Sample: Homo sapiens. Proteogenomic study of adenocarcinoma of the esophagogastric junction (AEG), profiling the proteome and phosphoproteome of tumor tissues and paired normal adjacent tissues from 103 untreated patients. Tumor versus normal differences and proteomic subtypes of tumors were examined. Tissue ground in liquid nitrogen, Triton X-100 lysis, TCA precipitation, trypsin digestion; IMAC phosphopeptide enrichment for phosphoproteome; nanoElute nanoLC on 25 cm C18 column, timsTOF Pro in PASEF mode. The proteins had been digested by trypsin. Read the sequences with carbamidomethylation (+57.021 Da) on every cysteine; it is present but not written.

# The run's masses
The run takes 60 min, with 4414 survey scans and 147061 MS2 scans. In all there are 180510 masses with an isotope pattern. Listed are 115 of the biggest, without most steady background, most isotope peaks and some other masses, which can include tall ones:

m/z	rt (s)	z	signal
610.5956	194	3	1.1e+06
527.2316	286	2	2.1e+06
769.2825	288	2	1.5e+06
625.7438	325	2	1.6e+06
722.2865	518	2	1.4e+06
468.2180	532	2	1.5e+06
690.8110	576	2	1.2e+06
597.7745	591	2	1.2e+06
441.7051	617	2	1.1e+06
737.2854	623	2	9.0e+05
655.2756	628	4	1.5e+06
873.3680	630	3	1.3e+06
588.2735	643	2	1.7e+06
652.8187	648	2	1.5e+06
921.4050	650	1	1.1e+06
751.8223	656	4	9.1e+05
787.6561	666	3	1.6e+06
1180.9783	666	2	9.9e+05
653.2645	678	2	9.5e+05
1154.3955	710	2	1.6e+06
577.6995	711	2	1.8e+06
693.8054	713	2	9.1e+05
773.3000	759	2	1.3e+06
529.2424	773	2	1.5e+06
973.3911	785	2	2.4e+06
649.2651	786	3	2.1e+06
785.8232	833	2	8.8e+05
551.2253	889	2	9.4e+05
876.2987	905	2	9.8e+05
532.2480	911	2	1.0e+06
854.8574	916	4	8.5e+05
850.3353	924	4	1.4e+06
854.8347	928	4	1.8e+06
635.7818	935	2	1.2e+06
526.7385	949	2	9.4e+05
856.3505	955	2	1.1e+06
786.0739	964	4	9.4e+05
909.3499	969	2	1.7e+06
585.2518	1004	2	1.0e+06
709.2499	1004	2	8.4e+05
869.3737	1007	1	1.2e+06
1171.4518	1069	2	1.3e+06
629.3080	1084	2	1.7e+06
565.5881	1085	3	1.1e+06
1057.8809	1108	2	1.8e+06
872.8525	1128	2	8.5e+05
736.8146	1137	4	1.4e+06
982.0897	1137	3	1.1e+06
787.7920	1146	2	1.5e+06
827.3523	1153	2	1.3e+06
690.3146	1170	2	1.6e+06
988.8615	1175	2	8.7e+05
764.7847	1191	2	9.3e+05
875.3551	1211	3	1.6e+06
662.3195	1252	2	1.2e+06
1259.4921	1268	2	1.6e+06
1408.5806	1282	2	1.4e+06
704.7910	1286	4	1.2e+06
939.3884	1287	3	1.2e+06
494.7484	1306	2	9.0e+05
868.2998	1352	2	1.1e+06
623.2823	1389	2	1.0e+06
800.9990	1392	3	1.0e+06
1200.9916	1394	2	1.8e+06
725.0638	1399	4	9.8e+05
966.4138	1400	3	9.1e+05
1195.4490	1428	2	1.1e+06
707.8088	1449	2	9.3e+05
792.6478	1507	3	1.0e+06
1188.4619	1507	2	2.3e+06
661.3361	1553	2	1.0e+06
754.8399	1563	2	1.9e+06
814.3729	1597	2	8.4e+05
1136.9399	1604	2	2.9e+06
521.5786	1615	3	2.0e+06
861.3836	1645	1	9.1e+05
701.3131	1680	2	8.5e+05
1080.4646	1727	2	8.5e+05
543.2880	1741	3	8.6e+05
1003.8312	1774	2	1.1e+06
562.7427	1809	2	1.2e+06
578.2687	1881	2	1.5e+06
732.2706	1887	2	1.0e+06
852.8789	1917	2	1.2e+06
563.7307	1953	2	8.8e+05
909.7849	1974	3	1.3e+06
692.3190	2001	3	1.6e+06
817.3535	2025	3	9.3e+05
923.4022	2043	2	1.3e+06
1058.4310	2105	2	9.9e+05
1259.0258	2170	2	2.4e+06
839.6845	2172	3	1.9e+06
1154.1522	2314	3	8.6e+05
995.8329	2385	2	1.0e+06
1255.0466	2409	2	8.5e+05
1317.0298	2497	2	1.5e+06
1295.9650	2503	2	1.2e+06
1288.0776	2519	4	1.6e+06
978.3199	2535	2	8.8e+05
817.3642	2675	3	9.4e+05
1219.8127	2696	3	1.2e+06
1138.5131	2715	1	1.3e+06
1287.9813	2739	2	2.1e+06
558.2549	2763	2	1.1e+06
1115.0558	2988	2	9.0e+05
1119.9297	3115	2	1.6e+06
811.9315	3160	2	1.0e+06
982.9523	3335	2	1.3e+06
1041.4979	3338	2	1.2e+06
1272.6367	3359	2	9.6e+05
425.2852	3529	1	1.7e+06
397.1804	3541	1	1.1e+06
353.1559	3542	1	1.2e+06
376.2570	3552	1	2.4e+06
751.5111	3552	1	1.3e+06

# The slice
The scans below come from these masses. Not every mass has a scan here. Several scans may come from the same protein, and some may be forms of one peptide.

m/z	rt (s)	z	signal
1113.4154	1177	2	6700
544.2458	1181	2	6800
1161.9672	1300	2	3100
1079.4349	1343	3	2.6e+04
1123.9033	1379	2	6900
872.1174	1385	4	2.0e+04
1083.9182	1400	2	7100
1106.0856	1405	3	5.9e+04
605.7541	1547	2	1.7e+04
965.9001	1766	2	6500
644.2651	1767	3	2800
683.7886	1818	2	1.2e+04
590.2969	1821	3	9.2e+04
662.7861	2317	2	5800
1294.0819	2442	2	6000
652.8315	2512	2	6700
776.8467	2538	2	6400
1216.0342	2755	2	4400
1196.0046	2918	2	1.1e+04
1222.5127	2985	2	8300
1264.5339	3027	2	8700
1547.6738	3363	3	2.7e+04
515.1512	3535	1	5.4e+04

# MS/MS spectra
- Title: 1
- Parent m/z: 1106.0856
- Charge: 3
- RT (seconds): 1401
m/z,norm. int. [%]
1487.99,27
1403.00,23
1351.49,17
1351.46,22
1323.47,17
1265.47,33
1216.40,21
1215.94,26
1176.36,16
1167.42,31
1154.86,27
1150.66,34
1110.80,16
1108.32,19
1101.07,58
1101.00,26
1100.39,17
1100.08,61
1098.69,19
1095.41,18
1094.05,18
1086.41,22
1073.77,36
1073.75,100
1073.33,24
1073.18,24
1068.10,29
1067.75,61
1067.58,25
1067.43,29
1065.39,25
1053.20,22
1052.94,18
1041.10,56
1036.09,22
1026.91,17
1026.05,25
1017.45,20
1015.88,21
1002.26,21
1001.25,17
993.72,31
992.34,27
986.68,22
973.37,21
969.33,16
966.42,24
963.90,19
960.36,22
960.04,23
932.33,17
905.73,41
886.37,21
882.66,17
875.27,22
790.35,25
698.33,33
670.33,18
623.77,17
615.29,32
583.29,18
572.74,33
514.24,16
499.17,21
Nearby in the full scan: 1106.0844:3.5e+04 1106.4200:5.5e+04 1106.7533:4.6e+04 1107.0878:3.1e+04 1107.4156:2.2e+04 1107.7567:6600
Best hit: not identified

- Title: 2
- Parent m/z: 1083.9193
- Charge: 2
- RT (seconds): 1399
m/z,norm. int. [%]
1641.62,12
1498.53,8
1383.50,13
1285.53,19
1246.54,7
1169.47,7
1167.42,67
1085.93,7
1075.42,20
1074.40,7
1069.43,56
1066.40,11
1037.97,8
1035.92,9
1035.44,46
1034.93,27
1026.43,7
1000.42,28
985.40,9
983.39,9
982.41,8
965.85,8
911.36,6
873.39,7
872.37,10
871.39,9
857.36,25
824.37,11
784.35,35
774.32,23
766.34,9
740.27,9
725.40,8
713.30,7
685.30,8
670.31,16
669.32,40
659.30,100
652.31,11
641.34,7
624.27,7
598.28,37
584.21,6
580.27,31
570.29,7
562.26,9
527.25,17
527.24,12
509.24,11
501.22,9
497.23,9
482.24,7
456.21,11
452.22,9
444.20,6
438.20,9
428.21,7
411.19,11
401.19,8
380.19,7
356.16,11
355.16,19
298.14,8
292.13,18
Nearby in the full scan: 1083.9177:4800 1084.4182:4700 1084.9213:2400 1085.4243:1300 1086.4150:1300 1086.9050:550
Best hit: GPAETAAADSEPDT(+79.97)DPEEER, firm
Protein: F-box only protein 31 (FBXO31, Q5XUX0)
Fragment matches:
562.26: y4
659.30: y5
774.32: y6
1167.42: y9
1383.50: y11
1498.53: y12
355.16: b4
456.21: b5
527.25: b6
598.28: b7
669.32: b8
784.35: b9
871.39: b10
1000.42: b11
857.36: y7-98
1069.43: y9-98
1285.53: y11-98
438.20: b5-18
509.24: b6-18
580.27: b7-18
766.34: b9-18
982.41: b11-18
570.29: a7
1034.93: prec-98^2+
1075.42: prec-17^2+
298.14: internal-PAE
1035.44: prec-98^2+ isotope

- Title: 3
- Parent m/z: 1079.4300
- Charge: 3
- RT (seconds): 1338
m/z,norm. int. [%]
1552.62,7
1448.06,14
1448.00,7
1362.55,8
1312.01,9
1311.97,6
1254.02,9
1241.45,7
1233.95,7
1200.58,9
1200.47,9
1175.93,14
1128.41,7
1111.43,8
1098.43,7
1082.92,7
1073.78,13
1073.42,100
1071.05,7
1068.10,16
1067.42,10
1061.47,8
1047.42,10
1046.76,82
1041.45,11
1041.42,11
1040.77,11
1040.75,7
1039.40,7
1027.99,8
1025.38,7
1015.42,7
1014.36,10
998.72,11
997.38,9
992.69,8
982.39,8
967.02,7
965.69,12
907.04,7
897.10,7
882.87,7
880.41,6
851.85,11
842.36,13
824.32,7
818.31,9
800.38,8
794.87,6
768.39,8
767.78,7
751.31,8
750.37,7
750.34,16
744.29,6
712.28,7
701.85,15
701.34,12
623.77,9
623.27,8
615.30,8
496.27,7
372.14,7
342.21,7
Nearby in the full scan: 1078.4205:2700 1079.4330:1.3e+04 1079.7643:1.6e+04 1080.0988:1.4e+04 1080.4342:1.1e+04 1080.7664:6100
Best hit: ELVGDTGS(+79.97)QEGDHEPSGSETEEDTSSSPHR, speculative; or ELVGDTGSQEGDHEPSGS(+79.97)ETEEDTSSSPHR, speculative; or ELVGDTGSQEGDHEPS(+79.97)GSETEEDTSSSPHR, speculative; or ELVGDTGSQEGDHEPSGSETEEDTS(+79.97)SSPHR, speculative
These differ only in where the modification sits.
Protein: Small integral membrane protein 13 (SMIM13, P0DJ93), if the peptide is right
Fragment matches (best match):
496.27: y4
623.27: y11^2+
851.85: y16^2+
1448.06: y27^2+
342.21: b3
615.30: b6
1111.43: b21^2+
751.31: y14-17^2+
882.87: b18-98^2+
1046.76: prec-98^3+
1073.42: prec-18^3+
1073.78: prec-17^3+
623.77: y11^2+ isotope

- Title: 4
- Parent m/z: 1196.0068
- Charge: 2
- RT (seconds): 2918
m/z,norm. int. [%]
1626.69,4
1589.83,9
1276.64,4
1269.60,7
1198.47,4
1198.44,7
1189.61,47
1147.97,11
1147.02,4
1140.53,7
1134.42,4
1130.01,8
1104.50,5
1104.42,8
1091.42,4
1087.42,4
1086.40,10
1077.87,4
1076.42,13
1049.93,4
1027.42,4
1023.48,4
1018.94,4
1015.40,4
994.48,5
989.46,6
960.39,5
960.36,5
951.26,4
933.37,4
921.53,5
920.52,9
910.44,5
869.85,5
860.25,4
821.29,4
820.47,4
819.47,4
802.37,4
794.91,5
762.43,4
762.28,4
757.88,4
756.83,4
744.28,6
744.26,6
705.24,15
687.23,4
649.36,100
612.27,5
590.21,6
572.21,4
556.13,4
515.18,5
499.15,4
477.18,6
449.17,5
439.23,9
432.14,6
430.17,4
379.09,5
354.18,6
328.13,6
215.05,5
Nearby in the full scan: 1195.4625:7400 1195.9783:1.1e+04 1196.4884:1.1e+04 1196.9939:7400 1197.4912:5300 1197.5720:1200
Best hit: GS(+79.97)FSDGGDGPTGSPGDTGIPLTYR, tentative; or GSFS(+79.97)DGGDGPTGSPGDTGIPLTYR, tentative
These differ only in where the modification sits.
Protein: Thrombospondin type-1 domain-containing protein 1 (THSD1, Q9NS62)
Fragment matches (best match):
439.23: y3
649.36: y5
819.47: y7
920.52: y8
1189.61: y11
1276.64: y12
794.91: y16^2+
860.25: b9
757.88: y15-17^2+
556.13: b5-18
590.21: b7-98
705.24: b8-98
762.28: b9-98
960.36: b11-98
1104.42: b13-98
1147.02: prec-98^2+
820.47: y7 isotope

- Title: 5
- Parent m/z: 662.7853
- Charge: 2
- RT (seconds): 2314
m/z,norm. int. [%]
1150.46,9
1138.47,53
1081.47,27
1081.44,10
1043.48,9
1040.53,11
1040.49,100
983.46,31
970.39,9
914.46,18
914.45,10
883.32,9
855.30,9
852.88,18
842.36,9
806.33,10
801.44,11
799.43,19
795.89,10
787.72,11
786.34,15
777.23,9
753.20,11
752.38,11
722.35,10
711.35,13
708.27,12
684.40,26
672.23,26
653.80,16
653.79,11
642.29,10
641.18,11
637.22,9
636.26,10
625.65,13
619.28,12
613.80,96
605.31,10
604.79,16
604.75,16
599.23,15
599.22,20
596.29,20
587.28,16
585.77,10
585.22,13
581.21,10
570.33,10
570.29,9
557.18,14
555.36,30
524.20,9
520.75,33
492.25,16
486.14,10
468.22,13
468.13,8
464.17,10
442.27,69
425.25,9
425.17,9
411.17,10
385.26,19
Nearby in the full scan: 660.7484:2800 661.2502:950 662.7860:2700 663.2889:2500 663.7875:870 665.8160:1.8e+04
Best hit: SVGS(+79.97)DDELGPIR, firm
Protein: Rho GTPase-activating protein 35 (ARHGAP35, Q9NRY4)
Fragment matches:
385.26: y3
442.27: y4
555.36: y5
684.40: y6
799.43: y7
914.46: y8
1081.47: y9
1138.47: y10
619.28: y11^2+
641.18: b6
883.32: b8
1150.46: b11
425.25: y4-17
983.46: y9-98
492.25: y9-98^2+
1040.49: y10-98
520.75: y10-98^2+
570.29: y11-98^2+
672.23: b7-98
842.36: b9-98
613.80: prec-98^2+
653.79: prec-18^2+

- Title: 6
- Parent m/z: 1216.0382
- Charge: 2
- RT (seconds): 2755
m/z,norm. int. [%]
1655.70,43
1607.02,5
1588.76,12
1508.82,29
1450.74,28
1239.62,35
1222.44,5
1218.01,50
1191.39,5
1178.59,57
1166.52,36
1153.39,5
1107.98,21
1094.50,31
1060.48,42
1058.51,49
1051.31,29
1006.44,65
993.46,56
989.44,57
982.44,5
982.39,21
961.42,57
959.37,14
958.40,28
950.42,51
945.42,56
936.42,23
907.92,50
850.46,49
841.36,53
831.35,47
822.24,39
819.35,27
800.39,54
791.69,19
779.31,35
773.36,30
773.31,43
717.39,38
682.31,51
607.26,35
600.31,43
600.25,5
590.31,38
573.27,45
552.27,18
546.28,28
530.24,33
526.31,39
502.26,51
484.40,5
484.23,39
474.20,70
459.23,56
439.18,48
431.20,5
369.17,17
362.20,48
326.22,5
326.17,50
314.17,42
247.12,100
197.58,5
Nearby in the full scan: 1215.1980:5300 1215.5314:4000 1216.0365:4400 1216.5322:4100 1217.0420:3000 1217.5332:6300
Best hit: AELVCLNNTEISENSS(+79.97)DLSQK, tentative; or AELVCLNNT(+79.97)EISENSSDLSQK, speculative; or AELVCLNNTEISENS(+79.97)SDLSQK, speculative
These differ only in where the modification sits.
Protein: Ankycorbin (RAI14, Q9P0K7)
Fragment matches (best match):
362.20: y3
590.31: y5
958.40: y8
314.17: b3
573.27: b5
800.39: b7
989.44: y9-98
1239.62: b11-18

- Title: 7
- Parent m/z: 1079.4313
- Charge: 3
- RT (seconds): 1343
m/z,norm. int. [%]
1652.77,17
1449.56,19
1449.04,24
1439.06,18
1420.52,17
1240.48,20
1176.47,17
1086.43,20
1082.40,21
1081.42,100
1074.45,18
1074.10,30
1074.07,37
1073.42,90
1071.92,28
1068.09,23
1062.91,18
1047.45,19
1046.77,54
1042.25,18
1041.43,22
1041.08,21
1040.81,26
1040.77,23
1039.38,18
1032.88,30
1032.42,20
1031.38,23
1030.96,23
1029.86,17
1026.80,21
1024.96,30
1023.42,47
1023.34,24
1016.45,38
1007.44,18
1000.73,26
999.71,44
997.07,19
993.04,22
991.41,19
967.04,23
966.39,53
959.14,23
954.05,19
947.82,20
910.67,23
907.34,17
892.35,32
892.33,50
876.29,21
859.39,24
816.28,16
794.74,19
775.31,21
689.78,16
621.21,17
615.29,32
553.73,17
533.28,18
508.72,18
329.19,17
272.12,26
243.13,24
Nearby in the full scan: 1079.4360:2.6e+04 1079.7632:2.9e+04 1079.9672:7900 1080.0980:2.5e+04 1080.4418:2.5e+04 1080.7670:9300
Best hit: ELVGDTGSQEGDHEPSGSETEEDTSSS(+79.97)PHR, speculative; or ELVGDTGSQEGDHEPSGSETEEDTS(+79.97)SSPHR, speculative; or ELVGDTGSQEGDHEPSGSETEEDTSS(+79.97)SPHR, speculative; or ELVGDTGSQEGDHEPSGS(+79.97)ETEEDTSSSPHR, speculative
These differ only in where the modification sits.
Protein: Small integral membrane protein 13 (SMIM13, P0DJ93), if the peptide is right
Fragment matches (best match):
1082.40: y19^2+
243.13: b2
615.29: b6
1016.45: b10
1439.06: y27-18^2+
1062.91: b21-17^2+
1046.77: prec-98^3+
1073.42: prec-18^3+

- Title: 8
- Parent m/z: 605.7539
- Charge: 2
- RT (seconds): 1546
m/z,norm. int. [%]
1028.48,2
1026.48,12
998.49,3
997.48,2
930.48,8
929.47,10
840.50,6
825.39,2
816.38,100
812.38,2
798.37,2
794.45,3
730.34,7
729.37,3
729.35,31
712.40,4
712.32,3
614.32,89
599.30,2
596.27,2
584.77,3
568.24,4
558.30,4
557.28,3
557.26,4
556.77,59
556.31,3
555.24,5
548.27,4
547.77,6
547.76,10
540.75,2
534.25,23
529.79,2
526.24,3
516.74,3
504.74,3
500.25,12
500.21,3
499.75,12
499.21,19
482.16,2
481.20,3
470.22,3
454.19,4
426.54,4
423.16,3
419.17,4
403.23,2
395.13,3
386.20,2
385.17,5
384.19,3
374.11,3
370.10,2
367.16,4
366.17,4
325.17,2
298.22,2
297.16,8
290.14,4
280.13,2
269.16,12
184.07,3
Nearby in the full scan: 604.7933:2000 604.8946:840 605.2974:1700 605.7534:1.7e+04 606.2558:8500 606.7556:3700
Best hit: NS(+79.97)LSDPNIDR, firm
Protein: Rho GTPase-activating protein 35 (ARHGAP35, Q9NRY4)
Fragment matches:
290.14: y2
403.23: y3
614.32: y5
729.35: y6
816.38: y7
929.47: y8
395.13: b3
482.16: b4
386.20: y3-17
712.32: y6-17
798.37: y7-18
998.49: y9-98
499.75: y9-98^2+
184.07: b2-98
384.19: b4-98
499.21: b5-98
596.27: b6-98
556.77: prec-98^2+
500.25: y9-98^2+ isotope

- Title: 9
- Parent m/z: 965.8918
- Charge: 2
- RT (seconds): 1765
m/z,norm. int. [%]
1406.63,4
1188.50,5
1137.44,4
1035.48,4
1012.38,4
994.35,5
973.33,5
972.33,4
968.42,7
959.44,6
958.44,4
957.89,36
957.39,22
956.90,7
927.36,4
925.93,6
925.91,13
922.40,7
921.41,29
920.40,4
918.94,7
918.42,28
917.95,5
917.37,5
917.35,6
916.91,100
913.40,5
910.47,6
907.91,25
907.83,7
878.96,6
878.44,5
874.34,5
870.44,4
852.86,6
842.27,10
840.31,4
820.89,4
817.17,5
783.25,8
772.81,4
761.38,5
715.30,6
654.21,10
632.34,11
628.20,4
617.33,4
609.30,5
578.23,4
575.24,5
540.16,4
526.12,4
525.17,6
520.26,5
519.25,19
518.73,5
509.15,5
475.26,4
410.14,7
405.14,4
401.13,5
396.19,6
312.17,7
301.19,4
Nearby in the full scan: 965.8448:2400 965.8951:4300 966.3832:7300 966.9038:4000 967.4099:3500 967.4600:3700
Best hit: KNS(+79.97)DEENICELSEQR, firm
Protein: Thrombospondin type-1 domain-containing protein 1 (THSD1, Q9NS62)
Fragment matches:
519.25: y4
632.34: y5
761.38: y6
921.41: y7
1406.63: y11
410.14: b3
525.17: b4
654.21: b5
783.25: b6
852.86: y14-98^2+
312.17: b3-98
916.91: prec-98^2+
956.90: prec-18^2+
957.39: prec-17^2+
526.12: internal-NS(+79.97)DE
957.89: prec-17^2+ isotope

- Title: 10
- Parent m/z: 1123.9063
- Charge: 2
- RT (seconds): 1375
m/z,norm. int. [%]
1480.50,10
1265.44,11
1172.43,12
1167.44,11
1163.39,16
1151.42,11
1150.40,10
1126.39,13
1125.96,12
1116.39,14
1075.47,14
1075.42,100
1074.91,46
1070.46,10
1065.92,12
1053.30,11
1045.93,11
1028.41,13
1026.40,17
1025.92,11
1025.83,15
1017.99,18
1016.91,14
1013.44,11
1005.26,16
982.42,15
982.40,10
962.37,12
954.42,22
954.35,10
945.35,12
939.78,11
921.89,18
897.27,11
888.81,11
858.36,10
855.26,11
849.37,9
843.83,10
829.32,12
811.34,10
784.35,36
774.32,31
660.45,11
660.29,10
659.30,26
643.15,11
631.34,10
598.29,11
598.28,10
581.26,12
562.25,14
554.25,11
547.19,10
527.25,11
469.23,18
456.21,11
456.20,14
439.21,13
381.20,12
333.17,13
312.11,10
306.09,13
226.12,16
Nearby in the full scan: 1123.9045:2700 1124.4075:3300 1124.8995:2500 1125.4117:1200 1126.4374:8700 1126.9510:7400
Against scan 2, this peptide measures about 79.97 Da heavier. Shared peaks include scan 2's b5, b6, b7, b9, y4, y5, y6 and y9.
Best hit: GPAETAAADS(+79.97)EPDT(+79.97)DPEEER, firm
Protein: F-box only protein 31 (FBXO31, Q5XUX0)
Fragment matches:
562.25: y4
659.30: y5
774.32: y6
1167.44: y9
226.12: b3
456.21: b5
527.25: b6
598.28: b7
784.35: b9
1150.40: y9-17
1480.50: y12-98
962.37: y17-98^2+
982.42: b11-98
1074.91: prec-98^2+
1075.42: prec-98^2+ isotope
1151.42: y9-17 isotope

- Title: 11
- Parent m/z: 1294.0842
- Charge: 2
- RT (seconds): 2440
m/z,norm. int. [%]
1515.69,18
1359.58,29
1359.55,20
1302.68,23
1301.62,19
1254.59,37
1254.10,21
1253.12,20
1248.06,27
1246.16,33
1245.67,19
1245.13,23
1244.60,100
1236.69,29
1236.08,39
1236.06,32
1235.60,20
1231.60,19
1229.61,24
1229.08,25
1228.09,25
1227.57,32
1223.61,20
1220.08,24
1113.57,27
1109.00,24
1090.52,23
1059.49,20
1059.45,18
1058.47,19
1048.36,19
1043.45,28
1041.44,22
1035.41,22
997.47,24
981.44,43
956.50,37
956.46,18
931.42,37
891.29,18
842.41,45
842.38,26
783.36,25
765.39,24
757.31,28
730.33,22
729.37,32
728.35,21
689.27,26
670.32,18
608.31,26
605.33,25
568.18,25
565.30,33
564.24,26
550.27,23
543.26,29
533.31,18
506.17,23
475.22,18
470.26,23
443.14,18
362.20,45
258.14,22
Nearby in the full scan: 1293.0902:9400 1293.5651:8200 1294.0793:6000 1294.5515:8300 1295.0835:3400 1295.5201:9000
Best hit: RAELVCLNNT(+79.97)EISENSSDLSQK, speculative; or RAELVCLNNTEISENSS(+79.97)DLSQK, speculative; or RAELVCLNNTEIS(+79.97)ENSSDLSQK, speculative
These differ only in where the modification sits.
Protein: Ankycorbin (RAI14, Q9P0K7), if the peptide is right
Fragment matches (best match):
362.20: y3
1059.45: y18^2+
729.37: b6
956.50: b8
258.14: y2-17

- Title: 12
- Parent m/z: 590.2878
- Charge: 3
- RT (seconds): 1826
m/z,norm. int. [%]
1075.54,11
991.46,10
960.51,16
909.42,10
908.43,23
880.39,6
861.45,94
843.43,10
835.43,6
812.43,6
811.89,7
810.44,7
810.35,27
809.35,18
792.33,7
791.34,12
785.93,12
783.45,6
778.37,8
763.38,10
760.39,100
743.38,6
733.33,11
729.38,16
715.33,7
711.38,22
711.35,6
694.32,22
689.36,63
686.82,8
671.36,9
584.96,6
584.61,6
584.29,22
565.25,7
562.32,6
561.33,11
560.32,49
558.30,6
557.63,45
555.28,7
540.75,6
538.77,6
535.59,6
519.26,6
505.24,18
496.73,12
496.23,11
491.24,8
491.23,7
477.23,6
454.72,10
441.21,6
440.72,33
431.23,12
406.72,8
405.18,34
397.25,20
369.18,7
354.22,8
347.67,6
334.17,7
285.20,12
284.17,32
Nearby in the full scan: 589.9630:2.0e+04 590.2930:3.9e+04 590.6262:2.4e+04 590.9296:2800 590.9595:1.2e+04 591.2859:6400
Best hit: RKS(+79.97)LEDVTAEYIHK, firm
Protein: Ankycorbin (RAI14, Q9P0K7)
Fragment matches:
284.17: y2
397.25: y3
560.32: y4
689.36: y5
760.39: y6
861.45: y7
431.23: y7^2+
960.51: y8
1075.54: y9
285.20: b2
694.32: b5
347.67: b5^2+
809.35: b6
405.18: b6^2+
908.43: b7
454.72: b7^2+
505.24: b8^2+
540.75: b9^2+
686.82: b11^2+
811.89: b13^2+
671.36: y5-18
743.38: y6-17
843.43: y7-18
354.22: b3-98
711.38: b6-98
791.34: b6-18
792.33: b6-17
810.44: b7-98
991.46: b8-18
496.23: b8-18^2+
496.73: b8-17^2+
557.63: prec-98^3+
584.29: prec-18^3+
584.61: prec-17^3+
477.23: internal-AEYI

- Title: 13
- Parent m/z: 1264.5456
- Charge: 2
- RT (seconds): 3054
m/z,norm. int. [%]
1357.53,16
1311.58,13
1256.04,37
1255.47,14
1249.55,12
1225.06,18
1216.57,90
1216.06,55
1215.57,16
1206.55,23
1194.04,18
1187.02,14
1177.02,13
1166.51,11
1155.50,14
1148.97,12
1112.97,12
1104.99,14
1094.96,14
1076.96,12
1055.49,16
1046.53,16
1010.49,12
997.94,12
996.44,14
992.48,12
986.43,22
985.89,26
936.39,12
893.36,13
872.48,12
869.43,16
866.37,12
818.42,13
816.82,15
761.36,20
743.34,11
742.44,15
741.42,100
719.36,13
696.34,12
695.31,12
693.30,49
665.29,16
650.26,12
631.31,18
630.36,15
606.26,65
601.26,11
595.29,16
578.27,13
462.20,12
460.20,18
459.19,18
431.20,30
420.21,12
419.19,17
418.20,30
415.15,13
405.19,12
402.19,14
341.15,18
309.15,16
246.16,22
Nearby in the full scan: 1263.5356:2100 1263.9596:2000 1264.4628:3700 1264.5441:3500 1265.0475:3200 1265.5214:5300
Best hit: ASYHFSPEELDENTS(+79.97)PLLGDAR, good
Protein: Transforming acidic coiled-coil-containing protein 1 (TACC1, O75410)
Fragment matches:
246.16: y2
418.20: y4
741.42: y7
459.19: b4
606.26: b5
693.30: b6
869.43: y16-98^2+
1094.96: y19-18^2+
1177.02: y20-17^2+
578.27: a5
665.29: a6
1215.57: prec-98^2+
1256.04: prec-17^2+

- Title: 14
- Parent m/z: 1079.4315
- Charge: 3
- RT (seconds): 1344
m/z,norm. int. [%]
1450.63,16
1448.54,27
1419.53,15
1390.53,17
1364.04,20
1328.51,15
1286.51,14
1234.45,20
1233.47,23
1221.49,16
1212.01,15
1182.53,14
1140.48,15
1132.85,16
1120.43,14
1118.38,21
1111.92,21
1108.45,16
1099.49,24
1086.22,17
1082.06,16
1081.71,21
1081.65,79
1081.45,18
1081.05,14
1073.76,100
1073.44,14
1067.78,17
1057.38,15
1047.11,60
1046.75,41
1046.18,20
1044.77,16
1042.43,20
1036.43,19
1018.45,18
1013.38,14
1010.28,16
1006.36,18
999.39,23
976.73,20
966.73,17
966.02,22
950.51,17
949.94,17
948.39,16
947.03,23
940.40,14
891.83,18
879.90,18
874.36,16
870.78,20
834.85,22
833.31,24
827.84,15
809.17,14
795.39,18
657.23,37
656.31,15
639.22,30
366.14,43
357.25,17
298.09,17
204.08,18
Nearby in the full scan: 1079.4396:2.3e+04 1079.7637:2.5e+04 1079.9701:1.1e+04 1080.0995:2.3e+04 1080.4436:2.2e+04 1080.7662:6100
Best hit: ELVGDTGSQEGDHEPSGSETEEDTSSS(+79.97)PHR, speculative; or ELVGDTGSQEGDHEPSGSETEEDTS(+79.97)SSPHR, speculative; or ELVGDTGSQEGDHEPSGS(+79.97)ETEEDTSSSPHR, speculative; or ELVGDTGSQEGDHEPSGSETEEDTSS(+79.97)SPHR, speculative
These differ only in where the modification sits.
Protein: Small integral membrane protein 13 (SMIM13, P0DJ93), if the peptide is right
Fragment matches (best match):
891.83: y16^2+
1419.53: y26^2+
1073.44: prec-18^3+
1073.76: prec-17^3+

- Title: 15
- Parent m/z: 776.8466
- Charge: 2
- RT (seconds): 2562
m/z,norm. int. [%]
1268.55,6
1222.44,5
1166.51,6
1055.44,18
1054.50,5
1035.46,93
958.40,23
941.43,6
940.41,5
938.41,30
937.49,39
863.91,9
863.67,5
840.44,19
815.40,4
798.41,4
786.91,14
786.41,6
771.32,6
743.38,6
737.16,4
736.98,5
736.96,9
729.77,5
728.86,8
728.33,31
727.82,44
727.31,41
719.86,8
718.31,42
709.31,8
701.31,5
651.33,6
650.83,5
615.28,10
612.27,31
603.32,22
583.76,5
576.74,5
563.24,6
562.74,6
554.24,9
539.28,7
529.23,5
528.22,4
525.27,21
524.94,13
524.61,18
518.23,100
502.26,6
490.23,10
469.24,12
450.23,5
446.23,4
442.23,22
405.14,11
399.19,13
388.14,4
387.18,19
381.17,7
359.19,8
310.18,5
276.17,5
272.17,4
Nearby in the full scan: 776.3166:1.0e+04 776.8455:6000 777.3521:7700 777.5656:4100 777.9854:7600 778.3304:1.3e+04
Best hit: LSGEMPPAS(+79.97)PSFPR, good
Protein: Lethal(3)malignant brain tumor-like protein 3 (L3MBTL3, Q96JM7)
Fragment matches:
272.17: y2
603.32: y5
938.41: y8
1035.46: y9
1166.51: y10
583.76: y10^2+
387.18: b4
518.23: b5
615.28: b6
743.38: y7-98
840.44: y8-98
937.49: y9-98
469.24: y9-98^2+
359.19: a4
490.23: a5
405.14: internal-SGEM

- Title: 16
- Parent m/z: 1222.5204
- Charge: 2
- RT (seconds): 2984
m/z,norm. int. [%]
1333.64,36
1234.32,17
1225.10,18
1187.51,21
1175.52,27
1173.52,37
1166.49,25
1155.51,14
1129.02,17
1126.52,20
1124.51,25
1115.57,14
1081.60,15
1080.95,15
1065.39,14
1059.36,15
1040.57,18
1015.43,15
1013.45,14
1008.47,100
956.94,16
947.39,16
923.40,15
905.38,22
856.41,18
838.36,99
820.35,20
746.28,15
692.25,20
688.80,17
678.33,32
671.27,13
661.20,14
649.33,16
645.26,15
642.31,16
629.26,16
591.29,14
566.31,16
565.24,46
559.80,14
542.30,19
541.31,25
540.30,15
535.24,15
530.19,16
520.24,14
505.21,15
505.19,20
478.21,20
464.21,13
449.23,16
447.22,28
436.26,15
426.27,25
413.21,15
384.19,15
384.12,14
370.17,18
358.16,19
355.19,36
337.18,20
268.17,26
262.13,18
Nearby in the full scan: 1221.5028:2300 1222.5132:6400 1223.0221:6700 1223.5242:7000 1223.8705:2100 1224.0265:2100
Best hit: APVSVSCGGES(+79.97)PLDGICLSESDK, fair; or APVSVS(+79.97)CGGESPLDGICLSESDK, speculative
These differ only in where the modification sits.
Protein: Transforming acidic coiled-coil-containing protein 1 (TACC1, O75410)
Fragment matches (best match):
478.21: y4
565.24: y5
678.33: y6
838.36: y7
1008.47: y9
1333.64: y12
268.17: b3
355.19: b4
541.31: b6
820.35: y7-18
337.18: b4-18
436.26: b5-18
1013.45: b11-98
1173.52: prec-98^2+

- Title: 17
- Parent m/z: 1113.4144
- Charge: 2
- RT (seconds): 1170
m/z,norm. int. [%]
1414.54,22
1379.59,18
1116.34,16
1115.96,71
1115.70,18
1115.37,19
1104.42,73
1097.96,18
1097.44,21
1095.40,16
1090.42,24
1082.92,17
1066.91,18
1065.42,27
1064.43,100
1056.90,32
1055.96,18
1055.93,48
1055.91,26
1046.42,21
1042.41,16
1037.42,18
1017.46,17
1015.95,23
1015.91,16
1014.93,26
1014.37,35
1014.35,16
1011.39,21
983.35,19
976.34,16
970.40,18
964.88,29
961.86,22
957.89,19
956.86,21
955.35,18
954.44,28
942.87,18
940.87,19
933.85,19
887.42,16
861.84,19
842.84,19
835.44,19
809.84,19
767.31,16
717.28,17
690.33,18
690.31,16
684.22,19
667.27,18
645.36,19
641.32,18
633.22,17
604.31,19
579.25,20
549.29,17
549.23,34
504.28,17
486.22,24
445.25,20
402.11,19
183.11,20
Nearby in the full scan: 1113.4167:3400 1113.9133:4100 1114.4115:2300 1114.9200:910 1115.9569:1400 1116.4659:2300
Best hit: AQSNGSGNGSDSEM(+15.99)DTS(+79.97)SLER with an M+1 precursor, speculative; or AQSNGSGNGS(+79.97)DSEM(+15.99)DTSSLER with an M+1 precursor, speculative; or AQSNGSGNGSDS(+79.97)EM(+15.99)DTSSLER with an M+1 precursor, speculative
These differ only in where the modification sits.
Protein: Rho GTPase-activating protein 35 (ARHGAP35, Q9NRY4), if the peptide is right
Fragment matches (best match):
504.28: y4
1104.42: prec-17^2+

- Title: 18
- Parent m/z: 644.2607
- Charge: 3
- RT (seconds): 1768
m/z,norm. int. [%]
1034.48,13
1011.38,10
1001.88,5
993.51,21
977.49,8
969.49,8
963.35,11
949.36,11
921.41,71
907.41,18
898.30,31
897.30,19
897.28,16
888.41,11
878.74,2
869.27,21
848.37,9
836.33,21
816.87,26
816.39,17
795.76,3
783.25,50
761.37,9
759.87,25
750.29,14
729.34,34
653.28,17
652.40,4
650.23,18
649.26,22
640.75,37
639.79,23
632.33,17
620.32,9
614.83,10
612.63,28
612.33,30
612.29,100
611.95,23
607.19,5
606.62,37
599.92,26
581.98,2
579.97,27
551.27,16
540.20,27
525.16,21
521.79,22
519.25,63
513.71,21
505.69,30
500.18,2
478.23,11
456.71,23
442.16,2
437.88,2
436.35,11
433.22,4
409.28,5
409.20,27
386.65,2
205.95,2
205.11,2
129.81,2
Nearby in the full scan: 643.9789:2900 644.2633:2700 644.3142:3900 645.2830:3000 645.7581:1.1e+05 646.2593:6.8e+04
The same neutral mass as scan 9, at another charge and at about the same time. The peaks in common include scan 9's b6, y4, y5, y6 and y7.
Best hit: KNS(+79.97)DEENICELSEQR, firm
Protein: Thrombospondin type-1 domain-containing protein 1 (THSD1, Q9NS62)
Fragment matches:
519.25: y4
632.33: y5
761.37: y6
921.41: y7
1034.48: y8
783.25: b6
897.30: b7
505.69: b8^2+
650.23: b10^2+
750.29: b12^2+

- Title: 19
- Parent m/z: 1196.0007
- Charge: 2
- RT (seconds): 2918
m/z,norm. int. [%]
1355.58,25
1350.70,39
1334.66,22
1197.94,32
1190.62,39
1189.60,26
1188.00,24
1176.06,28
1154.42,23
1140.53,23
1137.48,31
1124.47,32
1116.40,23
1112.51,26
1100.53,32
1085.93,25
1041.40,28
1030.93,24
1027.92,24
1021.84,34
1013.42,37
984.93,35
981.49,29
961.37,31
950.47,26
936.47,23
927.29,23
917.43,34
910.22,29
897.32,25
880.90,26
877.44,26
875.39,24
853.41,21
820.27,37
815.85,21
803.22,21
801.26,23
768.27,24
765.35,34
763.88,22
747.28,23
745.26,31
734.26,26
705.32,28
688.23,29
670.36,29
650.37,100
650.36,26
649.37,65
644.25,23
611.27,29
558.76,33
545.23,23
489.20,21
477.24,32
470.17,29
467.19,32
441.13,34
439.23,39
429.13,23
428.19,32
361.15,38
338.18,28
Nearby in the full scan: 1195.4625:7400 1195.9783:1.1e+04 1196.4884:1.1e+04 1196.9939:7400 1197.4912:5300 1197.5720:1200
Best hit: GSFSDGGDGPTGS(+79.97)PGDTGIPLTYR, tentative; or GSFS(+79.97)DGGDGPTGSPGDTGIPLTYR, speculative
These differ only in where the modification sits.
Protein: Thrombospondin type-1 domain-containing protein 1 (THSD1, Q9NS62), if the peptide is right
Fragment matches (best match):
338.18: y2
439.23: y3
649.37: y5
1189.60: y11
361.15: b4-18

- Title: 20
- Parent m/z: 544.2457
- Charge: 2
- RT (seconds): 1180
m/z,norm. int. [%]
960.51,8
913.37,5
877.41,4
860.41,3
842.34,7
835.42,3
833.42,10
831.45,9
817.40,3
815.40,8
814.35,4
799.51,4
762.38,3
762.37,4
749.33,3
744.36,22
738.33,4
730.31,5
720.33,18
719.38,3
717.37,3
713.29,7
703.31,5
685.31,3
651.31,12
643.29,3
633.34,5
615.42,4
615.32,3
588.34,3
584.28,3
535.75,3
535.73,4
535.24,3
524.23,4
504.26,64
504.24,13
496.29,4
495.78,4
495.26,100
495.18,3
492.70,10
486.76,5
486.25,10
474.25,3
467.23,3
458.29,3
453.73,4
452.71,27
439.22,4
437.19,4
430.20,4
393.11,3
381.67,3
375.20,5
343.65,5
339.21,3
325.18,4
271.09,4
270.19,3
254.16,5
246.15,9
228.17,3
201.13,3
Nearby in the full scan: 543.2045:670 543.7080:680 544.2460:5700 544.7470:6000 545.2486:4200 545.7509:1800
Best hit: IRS(+79.97)FEEAR, firm
Protein: Serine/threonine-protein phosphatase 2B catalytic subunit gamma isoform (PPP3CC, P48454)
Fragment matches:
246.15: y2
375.20: y3
504.24: y4
651.31: y5
270.19: b2
437.19: b3
713.29: b5
842.34: b6
913.37: b7
720.33: y6-98
339.21: b3-98
615.32: b5-98
744.36: b6-98
815.40: b7-98
685.31: a5
814.35: a6
495.26: prec-98^2+
535.24: prec-18^2+
535.73: prec-17^2+

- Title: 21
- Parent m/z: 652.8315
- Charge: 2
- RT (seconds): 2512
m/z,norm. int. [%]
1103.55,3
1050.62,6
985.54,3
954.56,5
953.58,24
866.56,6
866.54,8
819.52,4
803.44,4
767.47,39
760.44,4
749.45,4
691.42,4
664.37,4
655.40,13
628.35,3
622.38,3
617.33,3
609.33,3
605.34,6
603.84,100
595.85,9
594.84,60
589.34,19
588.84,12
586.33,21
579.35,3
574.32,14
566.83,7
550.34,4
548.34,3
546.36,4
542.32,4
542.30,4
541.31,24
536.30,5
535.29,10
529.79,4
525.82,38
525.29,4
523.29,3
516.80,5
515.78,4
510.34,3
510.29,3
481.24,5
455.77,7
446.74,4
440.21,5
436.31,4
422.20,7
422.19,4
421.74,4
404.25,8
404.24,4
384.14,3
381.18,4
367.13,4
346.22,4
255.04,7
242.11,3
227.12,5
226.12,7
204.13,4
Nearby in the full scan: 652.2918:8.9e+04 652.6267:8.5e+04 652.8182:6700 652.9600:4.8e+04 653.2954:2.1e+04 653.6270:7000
Best hit: S(+79.97)SPSVLIHSLGK, tentative; or SS(+79.97)PSVLIHSLGK, tentative
These differ only in where the modification sits.
Protein: Ankycorbin (RAI14, Q9P0K7)
Fragment matches (best match):
204.13: y2
404.25: y4
541.31: y5
767.47: y7
866.54: y8
953.58: y9
1050.62: y10
525.82: y10^2+
255.04: b2
749.45: y7-18
440.21: b5-98
803.44: b8-98
603.84: prec-98^2+

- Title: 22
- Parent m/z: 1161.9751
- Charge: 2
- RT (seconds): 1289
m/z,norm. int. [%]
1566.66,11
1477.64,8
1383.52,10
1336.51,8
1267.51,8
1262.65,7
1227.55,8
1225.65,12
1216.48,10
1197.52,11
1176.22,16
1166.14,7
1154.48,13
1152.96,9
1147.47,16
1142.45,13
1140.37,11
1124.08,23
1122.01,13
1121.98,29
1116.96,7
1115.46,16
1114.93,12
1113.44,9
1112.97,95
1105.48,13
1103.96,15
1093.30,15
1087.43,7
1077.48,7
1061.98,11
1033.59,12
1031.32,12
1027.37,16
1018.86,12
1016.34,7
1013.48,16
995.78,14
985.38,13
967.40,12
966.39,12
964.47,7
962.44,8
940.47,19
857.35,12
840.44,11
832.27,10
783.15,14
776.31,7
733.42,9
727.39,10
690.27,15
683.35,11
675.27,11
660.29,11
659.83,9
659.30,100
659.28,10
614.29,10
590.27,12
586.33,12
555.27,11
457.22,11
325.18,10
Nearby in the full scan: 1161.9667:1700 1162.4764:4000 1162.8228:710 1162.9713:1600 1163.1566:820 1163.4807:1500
Compared with scan 2, the neutral mass is about 156.11 Da heavier. Shared peaks include scan 2's y5 and y11. Moved by the same mass: scan 2's b6 to 683.35 (b7 here).
Best hit: RGPAETAAADS(+79.97)EPDTDPEEER, tentative
Protein: F-box only protein 31 (FBXO31, Q5XUX0), if the peptide is right
Fragment matches:
659.30: y5
1216.48: y10
1383.52: y11
683.35: b7
857.35: y7-18
1566.66: b16-98
1112.97: prec-98^2+
1152.96: prec-18^2+

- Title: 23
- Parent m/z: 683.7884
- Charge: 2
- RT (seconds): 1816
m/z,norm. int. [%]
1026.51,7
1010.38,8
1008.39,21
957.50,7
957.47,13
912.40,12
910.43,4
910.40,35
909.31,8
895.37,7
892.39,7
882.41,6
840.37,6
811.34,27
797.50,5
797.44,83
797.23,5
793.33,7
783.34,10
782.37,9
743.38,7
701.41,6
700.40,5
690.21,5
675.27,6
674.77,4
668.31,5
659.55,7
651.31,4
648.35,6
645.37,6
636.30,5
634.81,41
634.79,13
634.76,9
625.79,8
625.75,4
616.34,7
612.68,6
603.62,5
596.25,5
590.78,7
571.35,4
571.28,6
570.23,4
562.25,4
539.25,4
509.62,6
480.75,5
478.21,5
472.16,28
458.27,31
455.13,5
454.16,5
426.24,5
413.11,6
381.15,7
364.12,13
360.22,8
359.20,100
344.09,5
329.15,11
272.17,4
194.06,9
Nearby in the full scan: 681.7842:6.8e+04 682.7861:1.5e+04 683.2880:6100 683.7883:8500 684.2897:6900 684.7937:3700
Best hit: AGNS(+79.97)CPELVPSR, firm
Protein: Transforming acidic coiled-coil-containing protein 1 (TACC1, O75410)
Fragment matches:
359.20: y3
458.27: y4
571.35: y5
700.40: y6
797.44: y7
957.47: y8
909.31: b8
1008.39: b9
1026.51: y9-98
472.16: b5-98
811.34: b8-98
910.40: b9-98
634.81: prec-98^2+
674.77: prec-18^2+
675.27: prec-17^2+

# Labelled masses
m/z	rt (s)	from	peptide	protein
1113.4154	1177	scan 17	AQSNGSGNGSDSEM(+15.99)DTS(+79.97)SLER with an M+1 precursor (only a guess)	ARHGAP35, if the peptide is right
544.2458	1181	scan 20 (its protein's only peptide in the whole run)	IRS(+79.97)FEEAR	PPP3CC (rests on one peptide)
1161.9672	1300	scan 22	RGPAETAAADS(+79.97)EPDTDPEEER (uncertain)	FBXO31, if the peptide is right
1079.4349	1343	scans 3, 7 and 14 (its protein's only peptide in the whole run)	ELVGDTGS(+79.97)QEGDHEPSGSETEEDTSSSPHR (only a guess)	SMIM13, if the peptide is right (rests on one peptide)
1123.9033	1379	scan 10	GPAETAAADS(+79.97)EPDT(+79.97)DPEEER	FBXO31
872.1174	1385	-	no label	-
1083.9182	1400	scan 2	GPAETAAADSEPDT(+79.97)DPEEER	FBXO31
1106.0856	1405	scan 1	no label	-
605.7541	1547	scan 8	NS(+79.97)LSDPNIDR	ARHGAP35
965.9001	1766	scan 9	KNS(+79.97)DEENICELSEQR	THSD1
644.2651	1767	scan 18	KNS(+79.97)DEENICELSEQR	THSD1
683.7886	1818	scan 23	AGNS(+79.97)CPELVPSR	TACC1
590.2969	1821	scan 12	RKS(+79.97)LEDVTAEYIHK	RAI14
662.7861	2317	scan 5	SVGS(+79.97)DDELGPIR	ARHGAP35
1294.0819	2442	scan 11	RAELVCLNNT(+79.97)EISENSSDLSQK (only a guess)	RAI14, if the peptide is right
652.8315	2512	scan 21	S(+79.97)SPSVLIHSLGK (site uncertain)	RAI14
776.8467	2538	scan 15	LSGEMPPAS(+79.97)PSFPR	L3MBTL3
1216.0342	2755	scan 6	AELVCLNNTEISENSS(+79.97)DLSQK (site uncertain)	RAI14
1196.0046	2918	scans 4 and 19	GSFSDGGDGPTGS(+79.97)PGDTGIPLTYR (only a guess)	THSD1, if the peptide is right
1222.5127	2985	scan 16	APVSVSCGGES(+79.97)PLDGICLSESDK (site uncertain)	TACC1
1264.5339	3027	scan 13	ASYHFSPEELDENTS(+79.97)PLLGDAR	TACC1
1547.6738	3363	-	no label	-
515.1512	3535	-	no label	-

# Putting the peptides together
- Scans 4, 9 and 18: 2 peptides of Thrombospondin type-1 domain-containing protein 1 (THSD1, Q9NS62). These scans cover residues 461-499 of its 852 residues. Scan 19 may belong here too.
- Scans 5 and 8: 2 peptides of Rho GTPase-activating protein 35 (ARHGAP35, Q9NRY4). These scans cover residues 588-597 and 1176-1187 of its 1499 residues. Scan 17 may belong here too.
- Scans 6, 12 and 21: 3 peptides of Ankycorbin (RAI14, Q9P0K7). These scans cover residues 411-422, 464-484 and 665-678 of its 980 residues. Scan 11 may belong here too.
- Scans 13, 16 and 23: 3 peptides of Transforming acidic coiled-coil-containing protein 1 (TACC1, O75410). These scans cover residues 215-226, 262-283 and 581-603 of its 805 residues.